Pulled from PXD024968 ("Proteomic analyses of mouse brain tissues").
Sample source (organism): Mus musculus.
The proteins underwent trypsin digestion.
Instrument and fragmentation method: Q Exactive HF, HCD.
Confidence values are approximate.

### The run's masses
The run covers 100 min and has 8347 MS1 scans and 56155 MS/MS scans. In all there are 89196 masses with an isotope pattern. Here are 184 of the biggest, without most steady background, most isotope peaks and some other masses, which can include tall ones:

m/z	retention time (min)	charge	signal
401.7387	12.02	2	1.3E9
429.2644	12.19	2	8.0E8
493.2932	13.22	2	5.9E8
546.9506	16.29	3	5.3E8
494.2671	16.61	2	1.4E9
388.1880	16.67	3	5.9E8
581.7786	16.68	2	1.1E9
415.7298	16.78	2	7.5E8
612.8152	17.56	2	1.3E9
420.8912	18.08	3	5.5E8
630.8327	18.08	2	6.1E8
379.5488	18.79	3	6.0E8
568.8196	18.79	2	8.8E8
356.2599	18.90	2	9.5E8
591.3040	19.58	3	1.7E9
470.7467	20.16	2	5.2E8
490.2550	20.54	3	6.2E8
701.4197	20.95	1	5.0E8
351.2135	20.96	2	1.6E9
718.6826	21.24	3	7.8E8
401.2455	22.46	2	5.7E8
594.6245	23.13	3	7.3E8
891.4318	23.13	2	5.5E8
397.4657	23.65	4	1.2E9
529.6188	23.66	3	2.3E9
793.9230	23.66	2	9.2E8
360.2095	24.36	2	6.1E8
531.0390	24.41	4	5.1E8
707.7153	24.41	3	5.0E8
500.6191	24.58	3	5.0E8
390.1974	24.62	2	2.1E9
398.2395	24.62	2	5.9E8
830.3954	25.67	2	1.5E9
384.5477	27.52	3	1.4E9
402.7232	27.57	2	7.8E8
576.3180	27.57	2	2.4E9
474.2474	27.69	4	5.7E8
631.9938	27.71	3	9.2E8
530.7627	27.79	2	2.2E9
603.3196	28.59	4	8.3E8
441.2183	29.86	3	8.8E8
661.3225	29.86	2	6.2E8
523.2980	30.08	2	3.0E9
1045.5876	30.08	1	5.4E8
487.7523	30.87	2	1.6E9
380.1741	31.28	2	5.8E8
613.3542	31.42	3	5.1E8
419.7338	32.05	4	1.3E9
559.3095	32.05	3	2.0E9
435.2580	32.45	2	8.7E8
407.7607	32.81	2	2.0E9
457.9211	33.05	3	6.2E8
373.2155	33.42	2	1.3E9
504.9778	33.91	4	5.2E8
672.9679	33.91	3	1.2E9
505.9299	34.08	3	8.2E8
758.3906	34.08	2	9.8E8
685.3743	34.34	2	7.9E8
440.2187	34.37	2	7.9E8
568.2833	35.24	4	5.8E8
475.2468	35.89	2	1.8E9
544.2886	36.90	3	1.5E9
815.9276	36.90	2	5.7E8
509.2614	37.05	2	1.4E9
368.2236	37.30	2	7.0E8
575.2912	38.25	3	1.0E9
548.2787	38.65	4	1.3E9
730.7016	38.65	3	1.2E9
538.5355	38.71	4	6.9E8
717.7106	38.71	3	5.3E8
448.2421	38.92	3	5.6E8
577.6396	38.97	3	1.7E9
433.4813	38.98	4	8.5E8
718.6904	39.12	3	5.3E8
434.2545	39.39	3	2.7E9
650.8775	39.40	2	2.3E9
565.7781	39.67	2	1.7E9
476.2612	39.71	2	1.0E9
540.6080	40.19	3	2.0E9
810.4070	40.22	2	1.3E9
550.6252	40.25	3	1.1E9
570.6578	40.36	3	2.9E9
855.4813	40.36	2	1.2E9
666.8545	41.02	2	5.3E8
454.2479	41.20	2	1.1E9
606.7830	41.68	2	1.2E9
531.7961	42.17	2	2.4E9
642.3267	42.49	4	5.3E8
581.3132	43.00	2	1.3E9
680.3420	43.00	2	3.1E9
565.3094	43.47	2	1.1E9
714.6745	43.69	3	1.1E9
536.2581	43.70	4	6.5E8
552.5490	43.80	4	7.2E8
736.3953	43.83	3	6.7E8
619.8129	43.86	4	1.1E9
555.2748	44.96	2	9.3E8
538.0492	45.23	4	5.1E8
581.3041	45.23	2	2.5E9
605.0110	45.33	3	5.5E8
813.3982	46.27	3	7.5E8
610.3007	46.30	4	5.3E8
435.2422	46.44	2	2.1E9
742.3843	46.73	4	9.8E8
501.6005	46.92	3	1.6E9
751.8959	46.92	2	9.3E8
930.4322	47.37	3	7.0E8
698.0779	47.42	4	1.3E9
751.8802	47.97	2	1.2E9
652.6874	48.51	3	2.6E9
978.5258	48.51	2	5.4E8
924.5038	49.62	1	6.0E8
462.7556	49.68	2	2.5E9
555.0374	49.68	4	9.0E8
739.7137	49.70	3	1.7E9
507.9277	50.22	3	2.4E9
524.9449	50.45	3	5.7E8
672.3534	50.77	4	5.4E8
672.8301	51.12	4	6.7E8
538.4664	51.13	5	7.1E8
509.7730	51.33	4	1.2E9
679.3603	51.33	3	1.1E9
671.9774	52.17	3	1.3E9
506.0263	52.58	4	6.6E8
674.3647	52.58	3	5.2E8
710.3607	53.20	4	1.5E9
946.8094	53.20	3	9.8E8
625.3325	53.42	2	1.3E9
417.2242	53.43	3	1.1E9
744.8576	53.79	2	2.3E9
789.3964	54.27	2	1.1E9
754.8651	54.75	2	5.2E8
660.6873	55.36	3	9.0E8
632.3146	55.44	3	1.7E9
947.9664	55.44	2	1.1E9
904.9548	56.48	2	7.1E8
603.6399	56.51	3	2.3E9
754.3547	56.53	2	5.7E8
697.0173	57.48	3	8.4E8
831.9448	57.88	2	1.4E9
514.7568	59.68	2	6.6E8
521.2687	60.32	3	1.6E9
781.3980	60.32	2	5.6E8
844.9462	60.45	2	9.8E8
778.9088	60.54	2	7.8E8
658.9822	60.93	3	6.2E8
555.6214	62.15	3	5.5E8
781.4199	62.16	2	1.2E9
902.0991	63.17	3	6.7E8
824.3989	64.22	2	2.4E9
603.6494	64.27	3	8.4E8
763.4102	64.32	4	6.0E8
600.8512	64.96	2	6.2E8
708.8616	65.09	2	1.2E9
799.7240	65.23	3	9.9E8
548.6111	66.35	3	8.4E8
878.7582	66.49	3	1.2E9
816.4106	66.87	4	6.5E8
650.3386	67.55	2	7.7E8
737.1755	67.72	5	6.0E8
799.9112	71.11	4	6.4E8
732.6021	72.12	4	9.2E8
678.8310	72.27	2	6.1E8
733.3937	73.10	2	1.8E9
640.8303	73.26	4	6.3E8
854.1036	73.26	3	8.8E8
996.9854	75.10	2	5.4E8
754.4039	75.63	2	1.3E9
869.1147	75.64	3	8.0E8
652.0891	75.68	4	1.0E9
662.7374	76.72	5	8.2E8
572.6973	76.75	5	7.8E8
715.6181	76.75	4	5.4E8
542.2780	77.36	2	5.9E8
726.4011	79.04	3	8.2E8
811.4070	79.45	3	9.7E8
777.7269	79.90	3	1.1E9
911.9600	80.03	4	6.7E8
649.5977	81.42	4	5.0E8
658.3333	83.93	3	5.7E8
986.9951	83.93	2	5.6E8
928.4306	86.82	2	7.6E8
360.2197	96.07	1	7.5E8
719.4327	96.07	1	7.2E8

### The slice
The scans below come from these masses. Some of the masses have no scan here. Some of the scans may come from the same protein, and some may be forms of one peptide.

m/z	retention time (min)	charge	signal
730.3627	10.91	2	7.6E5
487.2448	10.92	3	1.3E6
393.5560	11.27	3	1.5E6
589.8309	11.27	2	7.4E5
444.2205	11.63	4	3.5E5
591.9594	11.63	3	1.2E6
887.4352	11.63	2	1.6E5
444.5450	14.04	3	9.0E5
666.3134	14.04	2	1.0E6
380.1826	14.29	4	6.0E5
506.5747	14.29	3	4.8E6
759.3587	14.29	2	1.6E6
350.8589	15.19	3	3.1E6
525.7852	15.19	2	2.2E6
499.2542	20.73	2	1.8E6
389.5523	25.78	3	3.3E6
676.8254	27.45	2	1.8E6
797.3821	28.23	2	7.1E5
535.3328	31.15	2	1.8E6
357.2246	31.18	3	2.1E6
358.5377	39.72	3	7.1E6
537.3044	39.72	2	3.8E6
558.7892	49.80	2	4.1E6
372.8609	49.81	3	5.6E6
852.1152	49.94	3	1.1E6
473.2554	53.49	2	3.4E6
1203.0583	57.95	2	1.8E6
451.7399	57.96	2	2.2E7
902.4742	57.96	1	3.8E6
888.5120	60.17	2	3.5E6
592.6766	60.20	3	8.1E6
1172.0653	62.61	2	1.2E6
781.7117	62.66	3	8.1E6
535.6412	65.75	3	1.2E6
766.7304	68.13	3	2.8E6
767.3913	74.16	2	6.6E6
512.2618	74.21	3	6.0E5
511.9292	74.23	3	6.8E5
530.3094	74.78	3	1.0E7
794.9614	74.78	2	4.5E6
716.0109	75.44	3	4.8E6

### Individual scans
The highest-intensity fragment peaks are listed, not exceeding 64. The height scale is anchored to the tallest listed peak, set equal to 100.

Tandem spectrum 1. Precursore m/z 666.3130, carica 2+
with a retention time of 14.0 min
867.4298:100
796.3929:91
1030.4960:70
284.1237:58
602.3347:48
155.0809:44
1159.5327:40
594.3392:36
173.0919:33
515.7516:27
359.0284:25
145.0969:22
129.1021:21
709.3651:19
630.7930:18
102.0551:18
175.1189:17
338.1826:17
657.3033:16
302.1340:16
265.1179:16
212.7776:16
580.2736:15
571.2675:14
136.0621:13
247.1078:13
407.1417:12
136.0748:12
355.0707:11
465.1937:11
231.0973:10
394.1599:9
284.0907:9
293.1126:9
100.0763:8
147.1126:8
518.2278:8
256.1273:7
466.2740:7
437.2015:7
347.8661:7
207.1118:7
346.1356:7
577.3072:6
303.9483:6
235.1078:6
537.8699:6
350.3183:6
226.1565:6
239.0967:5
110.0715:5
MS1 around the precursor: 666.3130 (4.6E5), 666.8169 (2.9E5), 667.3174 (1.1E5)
Ion assignments: 175.1189 -> y1 | 338.1826 -> y2 | 466.2740 -> y3 | 594.3392 -> y4 | 709.3651 -> y5 | 796.3929 -> y6 | 867.4298 -> y7 | 1030.4960 -> y8 | 515.7516 -> y8^2 | 1159.5327 -> y9 | 580.2736 -> y9^2 | 630.7930 -> y10^2 | 173.0919 -> b2 | 302.1340 -> b3 | 465.1937 -> b4 | 577.3072 -> y4-NH3 | 571.2675 -> y9-H2O^2 | 155.0809 -> b2-H2O | 284.1237 -> b3-H2O | 518.2278 -> b5-H2O | 145.0969 -> a2 | 437.2015 -> a4 | 657.3033 -> parent-H2O^2 | 207.1118 -> YA-CO internal | 231.0973 -> TE internal | 235.1078 -> YA internal | 265.1179 -> EY-CO internal | 293.1126 -> EY internal | 394.1599 -> TEY internal | 102.0551 -> imm(E) | 136.0748 -> imm(Y)
Candidate sequences:
- ATEYASDQKYR (confidence 99%)

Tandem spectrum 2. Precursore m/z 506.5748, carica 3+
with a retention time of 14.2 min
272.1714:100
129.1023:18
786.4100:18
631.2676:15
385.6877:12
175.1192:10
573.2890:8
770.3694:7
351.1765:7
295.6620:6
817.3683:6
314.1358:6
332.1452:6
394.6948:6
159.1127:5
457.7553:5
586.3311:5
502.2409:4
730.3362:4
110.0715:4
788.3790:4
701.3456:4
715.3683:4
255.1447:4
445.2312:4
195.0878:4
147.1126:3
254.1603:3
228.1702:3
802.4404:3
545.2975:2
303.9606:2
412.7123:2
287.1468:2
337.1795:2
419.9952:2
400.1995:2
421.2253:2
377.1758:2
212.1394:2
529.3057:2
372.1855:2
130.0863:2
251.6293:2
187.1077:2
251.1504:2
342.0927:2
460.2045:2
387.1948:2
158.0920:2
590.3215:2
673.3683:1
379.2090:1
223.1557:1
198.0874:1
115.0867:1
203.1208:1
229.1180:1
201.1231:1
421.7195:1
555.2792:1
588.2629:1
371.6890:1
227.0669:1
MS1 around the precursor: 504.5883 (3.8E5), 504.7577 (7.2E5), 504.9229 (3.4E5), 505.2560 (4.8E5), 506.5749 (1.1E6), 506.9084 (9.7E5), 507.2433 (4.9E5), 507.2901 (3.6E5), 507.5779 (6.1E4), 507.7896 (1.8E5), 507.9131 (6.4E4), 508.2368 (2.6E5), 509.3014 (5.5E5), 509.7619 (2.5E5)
Ion assignments: 175.1192 -> y1 | 272.1714 -> y2 | 387.1948 -> y3 | 631.2676 -> y5 | 730.3362 -> y6 | 817.3683 -> y7 | 195.0878 -> b2 | 332.1452 -> b3 | 445.2312 -> b4 | 251.6293 -> b5^2 | 573.2890 -> b6 | 287.1468 -> b6^2 | 701.3456 -> b7 | 351.1765 -> b7^2 | 788.3790 -> b8 | 394.6948 -> b8^2 | 158.0920 -> y1-NH3 | 254.1603 -> y2-H2O | 255.1447 -> y2-NH3 | 314.1358 -> b3-H2O | 555.2792 -> b6-H2O | 770.3694 -> b8-H2O | 385.6877 -> b8-H2O^2 | 545.2975 -> a6 | 159.1127 -> SV-CO internal | 187.1077 -> SV internal | 201.1231 -> VE-CO internal | 223.1557 -> HI-CO internal | 229.1180 -> VE internal | 251.1504 -> HI internal | 379.2090 -> HIGA internal | 110.0715 -> imm(H)
Candidate sequences:
- GHHIGAQSVEDDPR (confidence 99%)

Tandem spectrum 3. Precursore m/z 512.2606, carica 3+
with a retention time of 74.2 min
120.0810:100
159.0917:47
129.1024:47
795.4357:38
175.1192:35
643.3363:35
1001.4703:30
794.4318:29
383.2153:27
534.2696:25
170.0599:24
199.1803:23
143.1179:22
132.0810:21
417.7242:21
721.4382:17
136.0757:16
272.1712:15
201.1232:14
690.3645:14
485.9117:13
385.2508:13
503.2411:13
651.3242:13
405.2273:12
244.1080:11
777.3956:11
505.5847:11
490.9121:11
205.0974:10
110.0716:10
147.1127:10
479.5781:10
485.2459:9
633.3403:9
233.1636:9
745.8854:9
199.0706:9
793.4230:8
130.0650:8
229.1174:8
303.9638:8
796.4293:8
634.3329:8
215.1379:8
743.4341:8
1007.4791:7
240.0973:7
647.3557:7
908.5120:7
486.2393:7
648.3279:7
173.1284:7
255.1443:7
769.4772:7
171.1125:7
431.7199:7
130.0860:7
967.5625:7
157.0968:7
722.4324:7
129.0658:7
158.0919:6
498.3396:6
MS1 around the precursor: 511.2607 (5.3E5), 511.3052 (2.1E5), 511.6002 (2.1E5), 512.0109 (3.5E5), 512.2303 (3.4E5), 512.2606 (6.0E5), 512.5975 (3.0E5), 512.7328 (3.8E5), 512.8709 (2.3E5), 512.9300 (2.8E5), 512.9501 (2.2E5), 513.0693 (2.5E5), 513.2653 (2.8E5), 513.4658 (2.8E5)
Ion assignments: 175.1192 -> y1 | 405.2273 -> y3 | 534.2696 -> y4 | 633.3403 -> y5 | 777.3956 -> y7 | 1007.4791 -> y9 | 171.1125 -> b2 | 158.0919 -> y1-NH3 | 143.1179 -> a2 | 159.0917 -> imm(W)
Candidate sequences:
- GIGWLTEGSVEVMR picked at isotope +1 (confidence 90%)

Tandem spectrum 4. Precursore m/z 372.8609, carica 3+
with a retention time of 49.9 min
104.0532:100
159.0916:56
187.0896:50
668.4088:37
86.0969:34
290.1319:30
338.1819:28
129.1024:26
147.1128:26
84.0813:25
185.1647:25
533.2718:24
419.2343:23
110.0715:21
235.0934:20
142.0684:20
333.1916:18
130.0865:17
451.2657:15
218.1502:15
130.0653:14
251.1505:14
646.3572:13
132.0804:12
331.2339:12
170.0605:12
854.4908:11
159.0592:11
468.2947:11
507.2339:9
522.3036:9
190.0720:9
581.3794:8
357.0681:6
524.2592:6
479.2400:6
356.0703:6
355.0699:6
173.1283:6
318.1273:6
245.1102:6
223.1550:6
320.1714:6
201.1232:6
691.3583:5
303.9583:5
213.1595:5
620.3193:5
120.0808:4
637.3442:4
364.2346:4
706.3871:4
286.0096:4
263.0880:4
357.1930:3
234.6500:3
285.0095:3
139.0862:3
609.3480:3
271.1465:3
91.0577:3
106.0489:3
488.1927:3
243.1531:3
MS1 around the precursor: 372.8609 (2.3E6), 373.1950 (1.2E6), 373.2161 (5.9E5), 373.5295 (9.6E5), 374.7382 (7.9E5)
Ion assignments: 147.1128 -> y1 | 218.1502 -> y2 | 331.2339 -> y3 | 468.2947 -> y4 | 234.6500 -> y4^2 | 581.3794 -> y5 | 668.4088 -> y6 | 854.4908 -> y7 | 263.0880 -> b2 | 129.1024 -> y1-H2O | 130.0865 -> y1-NH3 | 201.1232 -> y2-NH3 | 451.2657 -> y4-NH3 | 419.2343 -> y7-NH3^2 | 235.0934 -> a2 | 223.1550 -> LH-CO internal | 251.1505 -> LH internal | 290.1319 -> MW-CO internal | 318.1273 -> MW internal | 320.1714 -> SLH-H2O internal | 338.1819 -> SLH internal | 364.2346 -> LHI internal | 524.2592 -> WSLH internal | 84.0813 -> imm(K-NH3) | 86.0969 -> imm(L/I) | 104.0532 -> imm(M) | 110.0715 -> imm(H) | 159.0916 -> imm(W)
Candidate sequences:
- MMWSLHIAK (confidence 99%)

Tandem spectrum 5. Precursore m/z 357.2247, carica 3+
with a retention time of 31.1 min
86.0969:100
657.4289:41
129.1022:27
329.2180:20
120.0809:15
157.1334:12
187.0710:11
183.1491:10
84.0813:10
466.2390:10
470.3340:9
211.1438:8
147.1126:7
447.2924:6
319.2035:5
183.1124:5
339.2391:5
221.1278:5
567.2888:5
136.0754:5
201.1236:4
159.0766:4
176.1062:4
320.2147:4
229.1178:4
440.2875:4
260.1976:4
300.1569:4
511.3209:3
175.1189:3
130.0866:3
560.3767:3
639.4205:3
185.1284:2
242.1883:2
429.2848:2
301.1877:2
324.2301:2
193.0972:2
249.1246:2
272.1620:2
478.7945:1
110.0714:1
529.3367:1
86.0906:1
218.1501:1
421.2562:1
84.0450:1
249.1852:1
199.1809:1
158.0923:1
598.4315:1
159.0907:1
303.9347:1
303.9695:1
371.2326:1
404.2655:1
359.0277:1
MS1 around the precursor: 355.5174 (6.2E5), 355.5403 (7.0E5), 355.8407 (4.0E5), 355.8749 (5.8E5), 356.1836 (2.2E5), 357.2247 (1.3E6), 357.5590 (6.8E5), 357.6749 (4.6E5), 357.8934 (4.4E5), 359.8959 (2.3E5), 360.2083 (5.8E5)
Ion assignments: 147.1126 -> y1 | 218.1501 -> y2 | 447.2924 -> y4 | 560.3767 -> y5 | 657.4289 -> y6 | 329.2180 -> y6^2 | 478.7945 -> y9^2 | 229.1178 -> b2 | 300.1569 -> b3 | 129.1022 -> y1-H2O | 130.0866 -> y1-NH3 | 301.1877 -> y3-H2O | 429.2848 -> y4-H2O | 639.4205 -> y6-H2O | 320.2147 -> y6-H2O^2 | 201.1236 -> a2 | 272.1620 -> a3 | 157.1334 -> AI-CO internal | 159.0766 -> DA-CO internal | 183.1491 -> IP-CO internal | 185.1284 -> AI internal | 187.0710 -> DA internal | 211.1438 -> IP internal | 242.1883 -> IK internal | 324.2301 -> IPI internal | 339.2391 -> PIK internal | 440.2875 -> PIKT internal | 511.3209 -> PIKTA internal | 84.0813 -> imm(K-NH3) | 86.0969 -> imm(L/I)
Candidate sequences:
- LDAIPIKTAK (confidence 99%)

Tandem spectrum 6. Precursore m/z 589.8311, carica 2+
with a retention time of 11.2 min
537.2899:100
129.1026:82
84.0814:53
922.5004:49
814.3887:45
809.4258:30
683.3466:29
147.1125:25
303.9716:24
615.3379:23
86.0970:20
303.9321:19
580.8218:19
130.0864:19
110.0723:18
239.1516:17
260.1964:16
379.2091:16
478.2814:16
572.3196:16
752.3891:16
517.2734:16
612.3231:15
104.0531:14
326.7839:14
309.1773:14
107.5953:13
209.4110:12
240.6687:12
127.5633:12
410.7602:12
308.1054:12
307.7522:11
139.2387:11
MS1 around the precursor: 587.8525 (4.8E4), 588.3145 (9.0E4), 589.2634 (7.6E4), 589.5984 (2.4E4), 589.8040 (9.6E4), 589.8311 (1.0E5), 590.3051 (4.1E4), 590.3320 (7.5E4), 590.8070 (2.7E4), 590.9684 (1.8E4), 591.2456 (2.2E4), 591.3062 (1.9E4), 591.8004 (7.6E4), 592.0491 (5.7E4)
Ion assignments: 379.2091 -> y3 | 478.2814 -> y4 | 615.3379 -> y5 | 752.3891 -> y6 | 809.4258 -> y7 | 922.5004 -> y8 | 517.2734 -> y9-NH3^2 | 239.1516 -> b2-H2O | 580.8218 -> parent-H2O^2 | 84.0814 -> imm(K-NH3) | 86.0970 -> imm(L/I) | 110.0723 -> imm(H)
Candidate sequences:
- KQLGHHVGFR (confidence 99%)

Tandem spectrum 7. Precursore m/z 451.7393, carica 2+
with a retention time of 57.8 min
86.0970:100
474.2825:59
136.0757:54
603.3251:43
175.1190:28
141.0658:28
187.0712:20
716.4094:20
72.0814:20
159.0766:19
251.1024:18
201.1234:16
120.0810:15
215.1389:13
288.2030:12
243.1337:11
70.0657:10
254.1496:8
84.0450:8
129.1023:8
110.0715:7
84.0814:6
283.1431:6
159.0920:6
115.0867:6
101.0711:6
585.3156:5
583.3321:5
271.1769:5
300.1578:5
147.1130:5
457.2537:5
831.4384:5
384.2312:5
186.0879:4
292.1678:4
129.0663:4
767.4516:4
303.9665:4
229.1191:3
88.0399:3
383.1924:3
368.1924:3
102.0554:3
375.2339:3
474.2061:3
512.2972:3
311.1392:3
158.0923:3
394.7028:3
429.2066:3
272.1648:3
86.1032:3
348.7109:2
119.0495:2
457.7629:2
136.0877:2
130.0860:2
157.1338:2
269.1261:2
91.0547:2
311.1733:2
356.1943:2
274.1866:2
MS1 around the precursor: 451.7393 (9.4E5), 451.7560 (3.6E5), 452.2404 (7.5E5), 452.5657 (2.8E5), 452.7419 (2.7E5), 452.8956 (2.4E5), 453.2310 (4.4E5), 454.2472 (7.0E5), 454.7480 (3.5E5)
Ion assignments: 175.1190 -> y1 | 288.2030 -> y2 | 474.2825 -> y3 | 603.3251 -> y4 | 716.4094 -> y5 | 831.4384 -> y6 | 187.0712 -> b2 | 300.1578 -> b3 | 158.0923 -> y1-NH3 | 271.1769 -> y2-NH3 | 457.2537 -> y3-NH3 | 585.3156 -> y4-H2O | 159.0766 -> a2 | 201.1234 -> DL-CO internal | 215.1389 -> LE-CO internal | 229.1191 -> DL internal | 243.1337 -> LE internal | 84.0450 -> imm(E-H2O) | 86.0970 -> imm(L/I) | 88.0399 -> imm(D) | 102.0554 -> imm(E) | 159.0920 -> imm(W)
Candidate sequences:
- ADLEWLR (confidence 99%)

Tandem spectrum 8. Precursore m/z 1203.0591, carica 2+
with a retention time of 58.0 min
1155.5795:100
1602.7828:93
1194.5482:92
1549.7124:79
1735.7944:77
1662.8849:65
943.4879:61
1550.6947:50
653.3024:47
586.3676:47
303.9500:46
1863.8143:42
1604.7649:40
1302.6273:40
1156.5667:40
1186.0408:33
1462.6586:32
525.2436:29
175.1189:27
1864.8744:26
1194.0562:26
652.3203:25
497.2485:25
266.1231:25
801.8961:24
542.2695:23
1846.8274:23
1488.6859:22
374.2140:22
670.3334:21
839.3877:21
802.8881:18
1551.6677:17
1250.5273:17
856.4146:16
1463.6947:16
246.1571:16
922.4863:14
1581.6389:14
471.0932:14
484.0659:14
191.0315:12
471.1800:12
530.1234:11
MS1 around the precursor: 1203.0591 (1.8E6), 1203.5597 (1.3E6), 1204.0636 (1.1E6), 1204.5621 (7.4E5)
Ion assignments: 175.1189 -> y1 | 246.1571 -> y2 | 374.2140 -> y3 | 586.3676 -> y5 | 943.4879 -> y8 | 1155.5795 -> y10 | 1302.6273 -> y11 | 1462.6586 -> y12 | 1549.7124 -> y13 | 1735.7944 -> y14 | 1863.8143 -> y15 | 542.2695 -> b4 | 670.3334 -> b5 | 856.4146 -> b6 | 1250.5273 -> b9 | 1846.8274 -> y15-NH3 | 525.2436 -> b4-NH3 | 652.3203 -> b5-H2O | 653.3024 -> b5-NH3 | 839.3877 -> b6-NH3 | 1194.0562 -> parent-H2O^2 | 1194.5482 -> parent-NH3^2 | 266.1231 -> HQ internal
Candidate sequences:
- QYLHQWSC(+57.02)FPDQNDVIQAR (confidence 99%)

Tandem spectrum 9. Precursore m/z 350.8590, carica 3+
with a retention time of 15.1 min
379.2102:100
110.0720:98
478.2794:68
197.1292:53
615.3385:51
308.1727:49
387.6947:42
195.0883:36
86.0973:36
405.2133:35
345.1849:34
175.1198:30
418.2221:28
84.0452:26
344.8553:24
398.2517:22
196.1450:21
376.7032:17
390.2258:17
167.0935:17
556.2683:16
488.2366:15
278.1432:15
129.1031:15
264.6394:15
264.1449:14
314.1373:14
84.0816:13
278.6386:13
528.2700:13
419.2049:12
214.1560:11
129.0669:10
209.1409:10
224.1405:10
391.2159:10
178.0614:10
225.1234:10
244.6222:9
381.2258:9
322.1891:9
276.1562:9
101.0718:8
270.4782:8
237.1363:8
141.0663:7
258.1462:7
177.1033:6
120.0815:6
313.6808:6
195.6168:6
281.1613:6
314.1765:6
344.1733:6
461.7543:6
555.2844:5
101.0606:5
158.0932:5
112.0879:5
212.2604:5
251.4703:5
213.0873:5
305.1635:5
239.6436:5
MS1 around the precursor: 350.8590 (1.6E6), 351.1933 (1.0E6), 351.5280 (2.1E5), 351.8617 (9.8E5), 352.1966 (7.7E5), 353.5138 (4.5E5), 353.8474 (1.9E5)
Against scan 6, this peptide measures about 128.09 Da lighter. Recurring here: scan 6's y3, y4 and y5.
Ion assignments: 175.1198 -> y1 | 322.1891 -> y2 | 379.2102 -> y3 | 478.2794 -> y4 | 239.6436 -> y4^2 | 615.3385 -> y5 | 308.1727 -> y5^2 | 376.7032 -> y6^2 | 251.4703 -> y6^3 | 405.2133 -> y7^2 | 270.4782 -> y7^3 | 461.7543 -> y8^2 | 158.0932 -> y1-NH3 | 305.1635 -> y2-NH3 | 224.1405 -> b2-H2O | 225.1234 -> b2-NH3 | 281.1613 -> b3-H2O | 418.2221 -> b4-H2O | 419.2049 -> b4-NH3 | 555.2844 -> b5-H2O | 556.2683 -> b5-NH3 | 278.1432 -> b5-H2O^2 | 278.6386 -> b5-NH3^2 | 101.0718 -> a1 | 214.1560 -> a2 | 344.8553 -> parent-H2O^3 | 345.1849 -> parent-NH3^3 | 167.0935 -> GH-CO internal | 195.0883 -> GH internal | 209.1409 -> HV-CO internal | 237.1363 -> HV internal | 84.0452 -> imm(Q-NH3) | 86.0973 -> imm(L/I) | 110.0720 -> imm(H) | 112.0879 -> imm(R-NH3) | 120.0815 -> imm(F)
Candidate sequences:
- QLGHHVGFR (confidence 99%)

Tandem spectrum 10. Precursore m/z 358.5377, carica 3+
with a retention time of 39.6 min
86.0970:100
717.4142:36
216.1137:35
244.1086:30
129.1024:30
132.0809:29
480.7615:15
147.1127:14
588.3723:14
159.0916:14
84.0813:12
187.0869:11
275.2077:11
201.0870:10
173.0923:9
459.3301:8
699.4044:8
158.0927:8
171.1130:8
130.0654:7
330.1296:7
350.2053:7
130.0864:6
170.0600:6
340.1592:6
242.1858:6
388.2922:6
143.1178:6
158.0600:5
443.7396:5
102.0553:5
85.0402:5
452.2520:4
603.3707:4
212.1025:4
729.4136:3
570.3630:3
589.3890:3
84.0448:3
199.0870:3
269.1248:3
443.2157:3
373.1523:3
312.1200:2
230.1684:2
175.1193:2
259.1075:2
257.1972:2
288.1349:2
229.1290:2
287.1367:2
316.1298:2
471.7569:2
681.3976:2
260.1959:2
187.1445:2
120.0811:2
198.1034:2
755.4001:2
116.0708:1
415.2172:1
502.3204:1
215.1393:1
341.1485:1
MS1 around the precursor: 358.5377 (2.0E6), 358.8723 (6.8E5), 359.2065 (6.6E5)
Ion assignments: 147.1127 -> y1 | 275.2077 -> y2 | 388.2922 -> y3 | 459.3301 -> y4 | 230.1684 -> y4^2 | 588.3723 -> y5 | 717.4142 -> y6 | 452.2520 -> y7^2 | 480.7615 -> y8^2 | 171.1130 -> b2 | 129.1024 -> y1-H2O | 130.0864 -> y1-NH3 | 257.1972 -> y2-H2O | 570.3630 -> y5-H2O | 699.4044 -> y6-H2O | 350.2053 -> y6-H2O^2 | 443.7396 -> y7-NH3^2 | 471.7569 -> y8-H2O^2 | 143.1178 -> a2 | 173.0923 -> EA-CO internal | 201.0870 -> EA internal | 216.1137 -> GW-CO internal | 242.1858 -> LK internal | 244.1086 -> GW internal | 288.1349 -> WE-CO internal | 312.1200 -> EEA-H2O internal | 316.1298 -> WE internal | 330.1296 -> EEA internal | 373.1523 -> GWE internal | 443.2157 -> EEAL internal | 84.0448 -> imm(E-H2O) | 84.0813 -> imm(K-NH3) | 86.0970 -> imm(L/I) | 102.0553 -> imm(E) | 159.0916 -> imm(W)
Candidate sequences:
- LGWEEALKK (confidence 99%)

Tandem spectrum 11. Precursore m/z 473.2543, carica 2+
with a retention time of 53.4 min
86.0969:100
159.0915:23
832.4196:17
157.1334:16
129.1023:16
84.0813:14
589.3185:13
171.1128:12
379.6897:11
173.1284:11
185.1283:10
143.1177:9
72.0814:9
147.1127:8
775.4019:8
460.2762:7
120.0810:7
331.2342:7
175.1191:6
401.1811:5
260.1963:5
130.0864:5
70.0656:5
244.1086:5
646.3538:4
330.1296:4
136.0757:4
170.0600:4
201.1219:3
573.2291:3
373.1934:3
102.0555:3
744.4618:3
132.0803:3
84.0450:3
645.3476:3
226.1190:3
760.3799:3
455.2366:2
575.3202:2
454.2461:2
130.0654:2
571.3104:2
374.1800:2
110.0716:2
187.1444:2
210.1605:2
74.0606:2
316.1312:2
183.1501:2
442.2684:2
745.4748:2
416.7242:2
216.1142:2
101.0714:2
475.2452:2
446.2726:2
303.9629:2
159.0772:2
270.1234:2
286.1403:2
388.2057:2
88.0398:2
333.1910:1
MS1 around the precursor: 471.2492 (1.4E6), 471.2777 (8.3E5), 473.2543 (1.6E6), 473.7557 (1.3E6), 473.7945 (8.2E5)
Against scan 10, the neutral mass is about 128.10 Da lighter. The peaks in common include that scan's b2 and y1. Moved by the same mass, divided by the ion's charge: scan 10's y3 to 260.1963 (y2 here), y4 to 331.2342 (y3 here), y5 to 460.2762 (y4 here), y6 to 589.3185 (y5 here), y7^2 to 388.2057 (y6^2 here).
Ion assignments: 147.1127 -> y1 | 260.1963 -> y2 | 331.2342 -> y3 | 460.2762 -> y4 | 589.3185 -> y5 | 775.4019 -> y6 | 388.2057 -> y6^2 | 832.4196 -> y7 | 171.1128 -> b2 | 129.1023 -> y1-H2O | 130.0864 -> y1-NH3 | 442.2684 -> y4-H2O | 571.3104 -> y5-H2O | 379.6897 -> y6-NH3^2 | 143.1177 -> a2 | 157.1334 -> AL-CO internal | 185.1283 -> AL internal | 216.1142 -> GW-CO internal | 244.1086 -> GW internal | 316.1312 -> WE internal | 330.1296 -> EEA internal | 84.0450 -> imm(E-H2O) | 84.0813 -> imm(K-NH3) | 86.0969 -> imm(L/I) | 102.0555 -> imm(E) | 159.0915 -> imm(W)
Candidate sequences:
- LGWEEALK (confidence 99%)

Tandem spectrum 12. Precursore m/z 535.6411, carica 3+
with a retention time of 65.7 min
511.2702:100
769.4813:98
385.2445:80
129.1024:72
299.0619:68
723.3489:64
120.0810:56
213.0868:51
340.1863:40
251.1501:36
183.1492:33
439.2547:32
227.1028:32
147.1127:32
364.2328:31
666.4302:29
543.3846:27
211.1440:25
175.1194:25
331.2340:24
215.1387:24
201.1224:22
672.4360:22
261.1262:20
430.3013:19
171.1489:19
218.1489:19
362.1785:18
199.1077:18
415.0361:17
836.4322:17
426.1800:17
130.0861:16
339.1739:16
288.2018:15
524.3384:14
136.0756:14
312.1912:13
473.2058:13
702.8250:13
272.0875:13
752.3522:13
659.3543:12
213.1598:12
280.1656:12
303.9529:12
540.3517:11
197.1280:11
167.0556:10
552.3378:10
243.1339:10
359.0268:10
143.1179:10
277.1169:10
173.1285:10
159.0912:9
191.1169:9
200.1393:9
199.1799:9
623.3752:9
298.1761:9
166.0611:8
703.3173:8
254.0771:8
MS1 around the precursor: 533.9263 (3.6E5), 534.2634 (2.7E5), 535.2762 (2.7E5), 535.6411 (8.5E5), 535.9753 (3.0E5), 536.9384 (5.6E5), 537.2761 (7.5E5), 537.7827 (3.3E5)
Ion assignments: 147.1127 -> y1 | 218.1489 -> y2 | 331.2340 -> y3 | 430.3013 -> y4 | 543.3846 -> y5 | 769.4813 -> y7 | 385.2445 -> y7^2 | 251.1501 -> b2 | 364.2328 -> b3 | 511.2702 -> b4 | 723.3489 -> b6 | 362.1785 -> b6^2 | 836.4322 -> b7 | 129.1024 -> y1-H2O | 130.0861 -> y1-NH3 | 200.1393 -> y2-H2O | 201.1224 -> y2-NH3 | 659.3543 -> b6-CH4SO | 183.1492 -> IP-CO internal | 199.1077 -> PE-CO internal | 211.1440 -> IP internal | 213.0868 -> PD internal | 213.1598 -> IV internal | 215.1387 -> EI-CO internal | 227.1028 -> PE internal | 243.1339 -> EI internal | 261.1262 -> IM(+15.99) internal | 340.1863 -> IPE internal | 439.2547 -> PEIV internal | 473.2058 -> IM(+15.99)PD internal | 552.3378 -> PEIVL internal | 623.3752 -> PEIVLA internal
Candidate sequences:
- IHIM(+15.99)PDIPEIVLAK (confidence 99%)

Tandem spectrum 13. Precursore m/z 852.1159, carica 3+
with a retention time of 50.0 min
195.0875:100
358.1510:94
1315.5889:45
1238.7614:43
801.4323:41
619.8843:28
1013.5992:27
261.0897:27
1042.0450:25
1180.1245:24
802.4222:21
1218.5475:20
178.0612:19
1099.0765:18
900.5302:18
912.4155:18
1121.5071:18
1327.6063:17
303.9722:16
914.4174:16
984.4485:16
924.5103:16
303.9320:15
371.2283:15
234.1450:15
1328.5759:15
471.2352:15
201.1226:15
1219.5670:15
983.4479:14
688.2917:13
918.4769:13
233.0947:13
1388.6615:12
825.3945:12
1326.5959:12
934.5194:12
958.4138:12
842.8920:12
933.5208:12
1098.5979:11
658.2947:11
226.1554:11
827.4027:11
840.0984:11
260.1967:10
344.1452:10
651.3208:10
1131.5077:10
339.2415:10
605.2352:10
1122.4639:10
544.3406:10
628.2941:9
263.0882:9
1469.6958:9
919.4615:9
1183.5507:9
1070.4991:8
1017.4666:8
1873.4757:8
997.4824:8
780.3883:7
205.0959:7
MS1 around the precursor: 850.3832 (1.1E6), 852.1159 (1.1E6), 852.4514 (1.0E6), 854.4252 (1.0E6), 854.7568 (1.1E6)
Ion assignments: 260.1967 -> y2 | 544.3406 -> y5 | 900.5302 -> y8 | 1013.5992 -> y9 | 1238.7614 -> y11 | 619.8843 -> y11^2 | 933.5208 -> y17^2 | 1042.0450 -> y19^2 | 1098.5979 -> y20^2 | 1180.1245 -> y21^2 | 195.0875 -> b2 | 358.1510 -> b3 | 471.2352 -> b4 | 688.2917 -> b6 | 1315.5889 -> b12 | 658.2947 -> b12^2 | 827.4027 -> b15^2 | 924.5103 -> y17-H2O^2 | 226.1554 -> PK internal | 339.2415 -> PKL internal | 628.2941 -> PSAKED internal
Candidate sequences:
- GHYIGC(+57.02)PSAKEDPKLVWAANVLK picked at isotope +1 (confidence 90%)

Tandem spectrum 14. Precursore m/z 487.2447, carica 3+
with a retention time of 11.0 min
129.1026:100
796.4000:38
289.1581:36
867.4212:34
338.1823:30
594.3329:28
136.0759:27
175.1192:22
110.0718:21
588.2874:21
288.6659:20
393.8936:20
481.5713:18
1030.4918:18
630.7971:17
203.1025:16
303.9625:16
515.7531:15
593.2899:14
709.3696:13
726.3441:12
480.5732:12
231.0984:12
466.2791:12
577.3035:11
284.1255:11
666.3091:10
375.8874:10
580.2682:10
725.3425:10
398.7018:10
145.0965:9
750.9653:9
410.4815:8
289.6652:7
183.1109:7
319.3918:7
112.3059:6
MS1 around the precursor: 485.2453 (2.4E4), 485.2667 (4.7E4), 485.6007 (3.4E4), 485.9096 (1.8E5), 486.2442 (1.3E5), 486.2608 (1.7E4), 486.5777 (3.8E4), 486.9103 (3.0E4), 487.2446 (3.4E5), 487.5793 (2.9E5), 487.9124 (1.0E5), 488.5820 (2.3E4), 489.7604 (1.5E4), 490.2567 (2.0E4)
Against scan 1, the neutral mass is about 128.10 Da heavier. The peaks in common include that scan's y4, y5, y6, y7, y8, y8^2, y9^2 and y10^2. Moved by the same mass: scan 1's b4 to 593.2899 (b5 here).
Ion assignments: 175.1192 -> y1 | 338.1823 -> y2 | 466.2791 -> y3 | 594.3329 -> y4 | 709.3696 -> y5 | 796.4000 -> y6 | 398.7018 -> y6^2 | 867.4212 -> y7 | 1030.4918 -> y8 | 515.7531 -> y8^2 | 580.2682 -> y9^2 | 630.7971 -> y10^2 | 666.3091 -> y11^2 | 593.2899 -> b5 | 577.3035 -> y4-NH3 | 289.1581 -> y4-NH3^2 | 183.1109 -> b2-NH3 | 481.5713 -> parent-NH3^3 | 203.1025 -> TE-CO internal | 231.0984 -> TE internal | 136.0759 -> imm(Y)
Candidate sequences:
- KATEYASDQKYR (confidence 99%)

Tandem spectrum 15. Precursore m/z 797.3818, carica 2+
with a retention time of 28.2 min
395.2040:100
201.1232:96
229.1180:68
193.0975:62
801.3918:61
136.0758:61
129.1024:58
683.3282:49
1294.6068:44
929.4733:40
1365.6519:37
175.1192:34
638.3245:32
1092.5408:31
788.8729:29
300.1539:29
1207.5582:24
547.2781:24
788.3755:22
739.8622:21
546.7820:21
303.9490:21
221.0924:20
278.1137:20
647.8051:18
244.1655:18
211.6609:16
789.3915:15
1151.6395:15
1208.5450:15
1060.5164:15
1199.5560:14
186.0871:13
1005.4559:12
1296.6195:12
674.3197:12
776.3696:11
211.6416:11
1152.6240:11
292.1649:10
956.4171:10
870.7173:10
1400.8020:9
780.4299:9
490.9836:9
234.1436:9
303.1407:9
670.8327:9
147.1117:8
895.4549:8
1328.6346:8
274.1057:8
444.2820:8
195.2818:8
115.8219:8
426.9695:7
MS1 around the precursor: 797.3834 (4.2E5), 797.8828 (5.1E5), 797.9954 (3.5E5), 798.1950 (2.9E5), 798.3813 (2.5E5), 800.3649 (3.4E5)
Ion assignments: 175.1192 -> y1 | 395.2040 -> y3 | 638.3245 -> y5 | 801.3918 -> y6 | 929.4733 -> y7 | 1092.5408 -> y8 | 546.7820 -> y8^2 | 1207.5582 -> y9 | 1294.6068 -> y10 | 647.8051 -> y10^2 | 1365.6519 -> y11 | 683.3282 -> y11^2 | 739.8622 -> y12^2 | 229.1180 -> b2 | 300.1539 -> b3 | 956.4171 -> b8 | 1199.5560 -> b10 | 674.3197 -> y11-H2O^2 | 201.1232 -> a2 | 788.3755 -> parent-H2O^2 | 788.8729 -> parent-NH3^2 | 193.0975 -> GY-CO internal | 221.0924 -> GY internal | 292.1649 -> YK internal | 136.0758 -> imm(Y)
Candidate sequences:
- DIASDYKYKDGYR (confidence 99%)

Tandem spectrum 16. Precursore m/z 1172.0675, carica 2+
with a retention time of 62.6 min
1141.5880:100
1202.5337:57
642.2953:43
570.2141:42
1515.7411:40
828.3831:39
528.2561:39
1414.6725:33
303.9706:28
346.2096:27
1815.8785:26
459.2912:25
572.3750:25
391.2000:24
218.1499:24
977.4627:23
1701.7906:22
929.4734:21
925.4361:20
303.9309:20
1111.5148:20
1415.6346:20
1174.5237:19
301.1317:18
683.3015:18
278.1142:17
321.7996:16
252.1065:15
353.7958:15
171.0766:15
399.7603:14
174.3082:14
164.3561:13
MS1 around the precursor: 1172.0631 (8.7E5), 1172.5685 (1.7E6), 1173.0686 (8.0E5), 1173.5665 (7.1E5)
Ion assignments: 218.1499 -> y2 | 346.2096 -> y3 | 459.2912 -> y4 | 572.3750 -> y5 | 1141.5880 -> y10 | 1414.6725 -> y12 | 1515.7411 -> y13 | 1815.8785 -> y15 | 278.1142 -> b2 | 391.2000 -> b3 | 528.2561 -> b4 | 642.2953 -> b5 | 828.3831 -> b6 | 1202.5337 -> b9 | 252.1065 -> HN internal | 301.1317 -> NW internal | 570.2141 -> PDQND internal | 683.3015 -> PDQNDI internal
Candidate sequences:
- NYLHNWTC(+57.02)LPDQNDIIQAK (confidence 99%)

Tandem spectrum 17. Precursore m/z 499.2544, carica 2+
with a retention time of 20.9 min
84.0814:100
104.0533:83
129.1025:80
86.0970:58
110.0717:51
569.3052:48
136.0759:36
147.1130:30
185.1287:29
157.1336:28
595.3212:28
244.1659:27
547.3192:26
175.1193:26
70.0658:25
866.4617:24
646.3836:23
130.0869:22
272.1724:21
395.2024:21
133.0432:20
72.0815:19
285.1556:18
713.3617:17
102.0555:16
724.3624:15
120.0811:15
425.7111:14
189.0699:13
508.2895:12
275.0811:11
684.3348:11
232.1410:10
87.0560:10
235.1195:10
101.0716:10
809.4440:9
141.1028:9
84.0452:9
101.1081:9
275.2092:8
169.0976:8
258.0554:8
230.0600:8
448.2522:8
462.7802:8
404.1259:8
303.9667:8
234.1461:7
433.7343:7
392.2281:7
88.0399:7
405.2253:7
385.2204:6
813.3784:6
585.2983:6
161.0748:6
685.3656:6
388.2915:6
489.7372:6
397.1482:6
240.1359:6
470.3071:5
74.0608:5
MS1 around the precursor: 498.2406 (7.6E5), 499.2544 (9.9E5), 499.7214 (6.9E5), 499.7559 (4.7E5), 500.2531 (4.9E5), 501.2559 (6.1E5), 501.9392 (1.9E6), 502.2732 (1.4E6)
Ion assignments: 147.1130 -> y1 | 275.2092 -> y2 | 388.2915 -> y3 | 646.3836 -> y5 | 809.4440 -> y6 | 405.2253 -> y6^2 | 866.4617 -> y7 | 433.7343 -> y7^2 | 189.0699 -> b2 | 129.1025 -> y1-H2O | 130.0869 -> y1-NH3 | 161.0748 -> a2 | 84.0452 -> imm(E-H2O) | 84.0814 -> imm(K-NH3) | 86.0970 -> imm(L/I) | 101.1081 -> imm(K) | 102.0555 -> imm(E) | 104.0533 -> imm(M) | 136.0759 -> imm(Y)
Candidate sequences:
- MGYEELKK (confidence 99%)

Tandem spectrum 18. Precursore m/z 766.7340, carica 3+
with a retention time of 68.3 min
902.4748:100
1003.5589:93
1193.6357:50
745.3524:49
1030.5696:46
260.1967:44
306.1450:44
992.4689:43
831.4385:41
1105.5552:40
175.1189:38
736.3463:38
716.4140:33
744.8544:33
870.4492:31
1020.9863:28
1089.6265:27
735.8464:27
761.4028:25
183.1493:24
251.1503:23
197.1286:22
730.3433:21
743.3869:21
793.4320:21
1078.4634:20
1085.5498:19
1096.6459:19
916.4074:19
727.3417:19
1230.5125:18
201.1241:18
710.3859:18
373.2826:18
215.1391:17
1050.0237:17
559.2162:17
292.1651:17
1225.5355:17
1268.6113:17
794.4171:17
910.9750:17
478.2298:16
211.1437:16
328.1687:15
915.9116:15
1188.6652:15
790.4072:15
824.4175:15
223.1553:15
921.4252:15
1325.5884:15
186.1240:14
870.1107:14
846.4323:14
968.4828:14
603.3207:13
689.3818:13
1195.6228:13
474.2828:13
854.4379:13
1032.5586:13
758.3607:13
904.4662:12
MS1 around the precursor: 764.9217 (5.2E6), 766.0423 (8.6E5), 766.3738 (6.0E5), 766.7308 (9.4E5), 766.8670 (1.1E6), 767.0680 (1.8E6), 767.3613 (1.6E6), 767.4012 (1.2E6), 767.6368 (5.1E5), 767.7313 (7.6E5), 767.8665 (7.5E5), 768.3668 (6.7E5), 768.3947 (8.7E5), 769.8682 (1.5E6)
Relative to scan 7, this peptide measures about 1395.72 Da heavier. Recurring here: scan 7's y1, y3, y4, y5 and y6.
Ion assignments: 175.1189 -> y1 | 474.2828 -> y3 | 603.3207 -> y4 | 716.4140 -> y5 | 831.4385 -> y6 | 902.4748 -> y7 | 1030.5696 -> y8 | 1193.6357 -> y9 | 689.3818 -> y11^2 | 790.4072 -> y13^2 | 854.4379 -> y14^2 | 910.9750 -> y15^2 | 968.4828 -> y16^2 | 1050.0237 -> y17^2 | 1085.5498 -> y18^2 | 478.2298 -> b4 | 921.4252 -> b8 | 992.4689 -> b9 | 1105.5552 -> b10 | 1268.6113 -> b11
Candidate sequences:
- KAYDLQSDAIYKADLEWLR (confidence 99%)

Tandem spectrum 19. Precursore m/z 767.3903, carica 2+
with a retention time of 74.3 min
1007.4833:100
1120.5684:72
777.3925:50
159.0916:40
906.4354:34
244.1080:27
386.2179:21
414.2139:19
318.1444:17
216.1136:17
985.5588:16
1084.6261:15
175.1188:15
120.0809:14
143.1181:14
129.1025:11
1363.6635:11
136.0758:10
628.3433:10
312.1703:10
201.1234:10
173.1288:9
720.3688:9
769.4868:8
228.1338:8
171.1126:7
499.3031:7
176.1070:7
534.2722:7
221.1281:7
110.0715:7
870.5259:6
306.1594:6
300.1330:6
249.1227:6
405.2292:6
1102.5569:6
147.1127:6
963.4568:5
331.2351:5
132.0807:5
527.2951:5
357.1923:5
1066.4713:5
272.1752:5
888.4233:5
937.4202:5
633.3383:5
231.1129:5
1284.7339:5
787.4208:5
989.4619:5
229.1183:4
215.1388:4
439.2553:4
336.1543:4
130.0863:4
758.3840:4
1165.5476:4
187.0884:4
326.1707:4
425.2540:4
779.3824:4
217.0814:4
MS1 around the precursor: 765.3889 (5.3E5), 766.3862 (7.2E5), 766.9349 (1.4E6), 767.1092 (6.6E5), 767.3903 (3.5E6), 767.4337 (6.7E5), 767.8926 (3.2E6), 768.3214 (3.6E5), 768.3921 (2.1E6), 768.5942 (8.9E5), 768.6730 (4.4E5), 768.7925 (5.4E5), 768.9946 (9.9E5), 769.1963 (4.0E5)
Ion assignments: 175.1188 -> y1 | 306.1594 -> y2 | 405.2292 -> y3 | 534.2722 -> y4 | 633.3383 -> y5 | 720.3688 -> y6 | 777.3925 -> y7 | 906.4354 -> y8 | 1007.4833 -> y9 | 1120.5684 -> y10 | 1363.6635 -> y12 | 171.1126 -> b2 | 228.1338 -> b3 | 414.2139 -> b4 | 527.2951 -> b5 | 628.3433 -> b6 | 888.4233 -> y8-H2O | 1102.5569 -> y10-H2O | 143.1181 -> a2 | 386.2179 -> a4 | 499.3031 -> a5 | 758.3840 -> parent-H2O^2 | 201.1234 -> VE-CO internal | 215.1388 -> LT internal | 216.1136 -> GW-CO internal | 229.1183 -> VE internal | 244.1080 -> GW internal | 357.1923 -> IGW internal | 159.0916 -> imm(W)
Candidate sequences:
- GIGWLTEGSVEVMR (confidence 99%)
Another precursor seems to contribute: FTSIVDTPEVILAK (2+), giving 147.1127 -> y1 | 249.1227 -> b2 | 331.2351 -> y3 | 336.1543 -> b3 | 769.4868 -> y7 | 870.5259 -> y8 | 985.5588 -> y9 | 1084.6261 -> y10 | 1284.7339 -> y12

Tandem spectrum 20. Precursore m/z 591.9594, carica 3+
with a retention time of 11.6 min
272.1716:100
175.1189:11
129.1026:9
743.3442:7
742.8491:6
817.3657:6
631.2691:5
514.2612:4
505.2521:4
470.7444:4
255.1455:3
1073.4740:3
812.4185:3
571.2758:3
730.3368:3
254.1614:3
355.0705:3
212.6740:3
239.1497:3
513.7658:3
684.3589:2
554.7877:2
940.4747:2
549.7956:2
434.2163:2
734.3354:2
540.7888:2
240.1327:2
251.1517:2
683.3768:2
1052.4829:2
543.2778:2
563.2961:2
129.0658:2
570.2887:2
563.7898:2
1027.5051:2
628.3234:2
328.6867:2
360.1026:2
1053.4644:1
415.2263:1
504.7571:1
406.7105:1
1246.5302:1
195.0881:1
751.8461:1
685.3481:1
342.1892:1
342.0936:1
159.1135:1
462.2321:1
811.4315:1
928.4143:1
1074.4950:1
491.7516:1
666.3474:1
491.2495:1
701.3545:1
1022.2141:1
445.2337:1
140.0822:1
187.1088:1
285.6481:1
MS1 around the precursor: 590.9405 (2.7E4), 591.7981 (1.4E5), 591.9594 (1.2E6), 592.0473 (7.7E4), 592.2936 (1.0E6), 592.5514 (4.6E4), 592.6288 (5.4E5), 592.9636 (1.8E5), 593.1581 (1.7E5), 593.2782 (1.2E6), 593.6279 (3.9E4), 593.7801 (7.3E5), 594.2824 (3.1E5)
Relative to scan 2, this peptide measures about 256.15 Da heavier. The peaks in common include that scan's y1, y2, y5, y6 and y7. Moved by the same mass, divided by the ion's charge: that scan's b6^2 to 415.2263 (b8^2 here).
Ion assignments: 175.1189 -> y1 | 272.1716 -> y2 | 631.2691 -> y5 | 730.3368 -> y6 | 817.3657 -> y7 | 1073.4740 -> y10 | 415.2263 -> b8^2 | 751.8461 -> b14^2 | 254.1614 -> y2-H2O | 255.1455 -> y2-NH3 | 928.4143 -> y8-NH3 | 239.1497 -> b2-H2O | 240.1327 -> b2-NH3 | 434.2163 -> b4-NH3 | 570.2887 -> b5-H2O | 571.2758 -> b5-NH3 | 285.6481 -> b5-H2O^2 | 683.3768 -> b6-H2O | 684.3589 -> b6-NH3 | 342.1892 -> b6-H2O^2 | 811.4315 -> b8-H2O | 812.4185 -> b8-NH3 | 406.7105 -> b8-NH3^2 | 940.4747 -> b9-NH3 | 470.7444 -> b9-NH3^2 | 1027.5051 -> b10-NH3 | 513.7658 -> b10-H2O^2 | 514.2612 -> b10-NH3^2 | 563.2961 -> b11-H2O^2 | 563.7898 -> b11-NH3^2 | 742.8491 -> b14-H2O^2 | 743.3442 -> b14-NH3^2 | 129.0658 -> GA internal | 159.1135 -> SV-CO internal | 187.1088 -> SV internal | 195.0881 -> GH internal | 251.1517 -> HI internal | 342.0936 -> EDD-H2O internal | 360.1026 -> EDD internal | 445.2337 -> GHHI internal
Candidate sequences:
- QKGHHIGAQSVEDDPR (confidence 90%)

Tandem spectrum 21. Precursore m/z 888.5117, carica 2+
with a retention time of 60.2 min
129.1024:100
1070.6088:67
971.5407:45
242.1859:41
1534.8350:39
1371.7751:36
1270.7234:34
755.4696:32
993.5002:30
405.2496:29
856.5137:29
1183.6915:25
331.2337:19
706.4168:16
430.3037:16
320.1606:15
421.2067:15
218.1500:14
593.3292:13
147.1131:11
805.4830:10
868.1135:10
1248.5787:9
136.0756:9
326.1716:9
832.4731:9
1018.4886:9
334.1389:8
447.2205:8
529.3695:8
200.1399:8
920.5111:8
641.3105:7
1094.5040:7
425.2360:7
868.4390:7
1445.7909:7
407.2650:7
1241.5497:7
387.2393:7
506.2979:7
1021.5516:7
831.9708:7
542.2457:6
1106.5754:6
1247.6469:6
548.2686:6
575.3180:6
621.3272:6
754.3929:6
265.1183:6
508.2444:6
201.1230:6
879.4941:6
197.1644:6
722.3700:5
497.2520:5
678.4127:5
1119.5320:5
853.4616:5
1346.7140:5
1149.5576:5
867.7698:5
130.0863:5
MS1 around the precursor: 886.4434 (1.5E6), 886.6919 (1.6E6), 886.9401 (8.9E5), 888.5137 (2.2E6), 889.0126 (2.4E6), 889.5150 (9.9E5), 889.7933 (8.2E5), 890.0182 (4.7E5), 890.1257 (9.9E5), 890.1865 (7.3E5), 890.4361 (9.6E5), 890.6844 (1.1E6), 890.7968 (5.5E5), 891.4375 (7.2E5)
Ion assignments: 147.1131 -> y1 | 218.1500 -> y2 | 331.2337 -> y3 | 430.3037 -> y4 | 529.3695 -> y5 | 755.4696 -> y7 | 856.5137 -> y8 | 971.5407 -> y9 | 1070.6088 -> y10 | 1183.6915 -> y11 | 1270.7234 -> y12 | 1371.7751 -> y13 | 1534.8350 -> y14 | 831.9708 -> y15^2 | 242.1859 -> b2 | 405.2496 -> b3 | 506.2979 -> b4 | 593.3292 -> b5 | 706.4168 -> b6 | 805.4830 -> b7 | 920.5111 -> b8 | 1021.5516 -> b9 | 1247.6469 -> b11 | 1346.7140 -> b12 | 1445.7909 -> b13 | 129.1024 -> y1-H2O | 130.0863 -> y1-NH3 | 200.1399 -> y2-H2O | 201.1230 -> y2-NH3 | 387.2393 -> b3-H2O | 575.3180 -> b5-H2O | 265.1183 -> YT internal | 326.1716 -> PEV internal | 425.2360 -> PEVV internal | 136.0756 -> imm(Y) | 832.4731 -> y15^2 13C
Candidate sequences:
- LKYTSIVDTPEVVLAK (confidence 99%)

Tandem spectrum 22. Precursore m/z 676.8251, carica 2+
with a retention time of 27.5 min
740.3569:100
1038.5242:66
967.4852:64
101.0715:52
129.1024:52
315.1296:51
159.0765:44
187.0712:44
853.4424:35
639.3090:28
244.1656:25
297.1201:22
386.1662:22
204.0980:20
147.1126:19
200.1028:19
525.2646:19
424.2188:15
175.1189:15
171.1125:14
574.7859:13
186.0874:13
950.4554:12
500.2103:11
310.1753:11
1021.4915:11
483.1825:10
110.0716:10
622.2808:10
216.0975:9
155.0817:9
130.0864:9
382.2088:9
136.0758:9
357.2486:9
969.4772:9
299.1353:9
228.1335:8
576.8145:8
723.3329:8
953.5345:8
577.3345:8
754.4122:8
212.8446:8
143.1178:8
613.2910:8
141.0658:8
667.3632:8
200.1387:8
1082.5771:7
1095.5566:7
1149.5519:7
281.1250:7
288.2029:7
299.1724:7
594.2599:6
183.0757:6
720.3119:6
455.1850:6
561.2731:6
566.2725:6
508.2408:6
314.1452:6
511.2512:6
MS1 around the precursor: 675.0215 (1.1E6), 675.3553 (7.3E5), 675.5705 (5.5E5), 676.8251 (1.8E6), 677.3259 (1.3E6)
Ion assignments: 147.1126 -> y1 | 310.1753 -> y2 | 424.2188 -> y3 | 525.2646 -> y4 | 639.3090 -> y5 | 740.3569 -> y6 | 853.4424 -> y7 | 967.4852 -> y8 | 1038.5242 -> y9 | 187.0712 -> b2 | 315.1296 -> b3 | 386.1662 -> b4 | 500.2103 -> b5 | 613.2910 -> b6 | 129.1024 -> y1-H2O | 130.0864 -> y1-NH3 | 508.2408 -> y4-NH3 | 622.2808 -> y5-NH3 | 723.3329 -> y6-NH3 | 950.4554 -> y8-NH3 | 1021.4915 -> y9-NH3 | 511.2512 -> y9-NH3^2 | 1149.5519 -> y10-NH3 | 574.7859 -> y10-H2O^2 | 297.1201 -> b3-H2O | 483.1825 -> b5-NH3 | 159.0765 -> a2 | 186.0874 -> AN internal | 200.1028 -> AQ internal | 200.1387 -> NI-CO internal | 216.0975 -> TN internal | 228.1335 -> NI internal | 299.1724 -> ANI internal | 314.1452 -> QAN internal | 101.0715 -> imm(Q) | 136.0758 -> imm(Y)
Candidate sequences:
- DAQANITNTNYK (confidence 99%)
Another precursor seems to contribute: VAVEAKNPADLPK (2+), giving 171.1125 -> b2 | 244.1656 -> y2 | 357.2486 -> y3 | 754.4122 -> y7 | 953.5345 -> y9 | 1082.5771 -> y10

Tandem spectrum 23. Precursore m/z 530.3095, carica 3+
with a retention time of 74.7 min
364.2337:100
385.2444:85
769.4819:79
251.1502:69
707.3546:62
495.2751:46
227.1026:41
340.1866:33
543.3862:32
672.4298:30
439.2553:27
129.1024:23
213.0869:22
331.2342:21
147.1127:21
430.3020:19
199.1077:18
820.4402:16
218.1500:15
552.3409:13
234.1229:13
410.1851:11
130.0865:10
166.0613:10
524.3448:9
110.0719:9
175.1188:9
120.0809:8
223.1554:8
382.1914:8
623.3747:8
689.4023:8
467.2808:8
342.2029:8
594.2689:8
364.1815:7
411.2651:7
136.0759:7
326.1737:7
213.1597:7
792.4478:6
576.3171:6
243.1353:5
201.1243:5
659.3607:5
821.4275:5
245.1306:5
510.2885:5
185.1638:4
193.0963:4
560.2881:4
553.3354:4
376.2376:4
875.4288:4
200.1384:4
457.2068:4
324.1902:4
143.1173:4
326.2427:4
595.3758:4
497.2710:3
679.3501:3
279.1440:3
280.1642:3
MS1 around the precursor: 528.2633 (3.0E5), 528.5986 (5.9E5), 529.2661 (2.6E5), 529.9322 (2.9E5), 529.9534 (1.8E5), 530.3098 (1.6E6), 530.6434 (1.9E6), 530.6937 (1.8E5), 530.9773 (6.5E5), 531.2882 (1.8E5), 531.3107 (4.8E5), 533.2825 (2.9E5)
Relative to scan 12, the neutral mass is about 15.99 Da lighter. Recurring here: that scan's b3, y1, y2, y3, y4, y5, y7 and y7^2. Shifted by that mass: scan 12's b4 to 495.2751, b6 to 707.3546, b7 to 820.4402.
Ion assignments: 147.1127 -> y1 | 218.1500 -> y2 | 331.2342 -> y3 | 430.3020 -> y4 | 543.3862 -> y5 | 672.4298 -> y6 | 769.4819 -> y7 | 385.2444 -> y7^2 | 251.1502 -> b2 | 364.2337 -> b3 | 495.2751 -> b4 | 707.3546 -> b6 | 820.4402 -> b7 | 129.1024 -> y1-H2O | 130.0865 -> y1-NH3 | 200.1384 -> y2-H2O | 201.1243 -> y2-NH3 | 376.2376 -> y7-H2O^2 | 223.1554 -> a2 | 467.2808 -> a4 | 792.4478 -> a7 | 185.1638 -> IV-CO internal | 199.1077 -> PE-CO internal | 213.0869 -> PD internal | 213.1597 -> IV internal | 227.1026 -> PE internal | 243.1353 -> EI internal | 245.1306 -> IM internal | 324.1902 -> EIV-H2O internal | 326.1737 -> PDI internal | 326.2427 -> IVL internal | 340.1866 -> IPE internal | 342.2029 -> EIV internal | 382.1914 -> HIM internal | 439.2553 -> PEIV internal | 552.3409 -> PEIVL internal | 623.3747 -> PEIVLA internal | 110.0719 -> imm(H)
Candidate sequences:
- IHIMPDIPEIVLAK (confidence 99%)

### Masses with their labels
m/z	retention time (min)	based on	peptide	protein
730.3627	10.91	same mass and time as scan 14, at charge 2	KATEYASDQKYR	Neb
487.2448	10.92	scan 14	KATEYASDQKYR	Neb
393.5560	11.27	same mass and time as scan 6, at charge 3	KQLGHHVGFR	Neb
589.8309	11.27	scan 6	KQLGHHVGFR	Neb
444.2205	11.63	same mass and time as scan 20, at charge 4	QKGHHIGAQSVEDDPR	Neb
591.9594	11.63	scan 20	QKGHHIGAQSVEDDPR	Neb
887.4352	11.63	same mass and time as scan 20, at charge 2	QKGHHIGAQSVEDDPR	Neb
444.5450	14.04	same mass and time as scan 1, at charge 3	ATEYASDQKYR	Neb
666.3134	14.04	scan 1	ATEYASDQKYR	Neb
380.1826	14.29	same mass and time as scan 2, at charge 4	GHHIGAQSVEDDPR	Neb
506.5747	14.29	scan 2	GHHIGAQSVEDDPR	Neb
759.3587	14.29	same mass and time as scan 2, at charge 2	GHHIGAQSVEDDPR	Neb
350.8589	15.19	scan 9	QLGHHVGFR	Neb
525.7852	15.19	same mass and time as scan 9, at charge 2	QLGHHVGFR	Neb
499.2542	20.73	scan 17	MGYEELKK	Neb
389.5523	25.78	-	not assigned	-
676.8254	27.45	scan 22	DAQANITNTNYK	Neb
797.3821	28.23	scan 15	DIASDYKYKDGYR	Neb
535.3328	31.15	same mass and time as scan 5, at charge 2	LDAIPIKTAK	Neb
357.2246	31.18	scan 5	LDAIPIKTAK	Neb
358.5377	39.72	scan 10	LGWEEALKK	Neb
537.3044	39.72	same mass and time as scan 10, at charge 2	LGWEEALKK	Neb
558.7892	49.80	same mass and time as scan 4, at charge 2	MMWSLHIAK	Neb
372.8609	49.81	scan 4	MMWSLHIAK	Neb
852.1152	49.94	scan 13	GHYIGC(+57.02)PSAKEDPKLVWAANVLK picked at isotope +1	Neb
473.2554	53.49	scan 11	LGWEEALK	Neb
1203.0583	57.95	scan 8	QYLHQWSC(+57.02)FPDQNDVIQAR	Neb
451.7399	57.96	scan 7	ADLEWLR	Neb
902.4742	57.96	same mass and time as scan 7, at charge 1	ADLEWLR	Neb
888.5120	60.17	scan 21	LKYTSIVDTPEVVLAK	Neb
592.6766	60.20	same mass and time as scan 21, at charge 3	LKYTSIVDTPEVVLAK	Neb
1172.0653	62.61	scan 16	NYLHNWTC(+57.02)LPDQNDIIQAK	Neb
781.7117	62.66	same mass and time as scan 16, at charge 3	NYLHNWTC(+57.02)LPDQNDIIQAK	Neb
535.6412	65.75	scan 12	IHIM(+15.99)PDIPEIVLAK	Neb
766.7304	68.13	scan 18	KAYDLQSDAIYKADLEWLR	Neb
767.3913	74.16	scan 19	GIGWLTEGSVEVMR	Neb
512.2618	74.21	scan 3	GIGWLTEGSVEVMR picked at isotope +1	Neb
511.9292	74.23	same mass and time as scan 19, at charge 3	GIGWLTEGSVEVMR	Neb
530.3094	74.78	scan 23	IHIMPDIPEIVLAK	Neb
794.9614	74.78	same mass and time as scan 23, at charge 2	IHIMPDIPEIVLAK	Neb
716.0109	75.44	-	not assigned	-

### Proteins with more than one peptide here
- Scans 1, 2, 3, 4, 5, 6, 7, 8, 9, 10, 11, 12, 13, 14, 15, 16, 17, 18, 19, 20, 21, 22 and 23: 21 peptides of Nebulin (Neb, A0A571BF58). These scans cover residues 1999-2012, 2122-2133, 2189-2200, 2269-2277, 2512-2519, 2769-2778, 3025-3037, 3541-3549, 3867-3873, 4011-4026, 4079-4097, 4253-4262, 4360-4373, 4499-4521, 4565-4602 and 4636-4651 of its 7523 residues.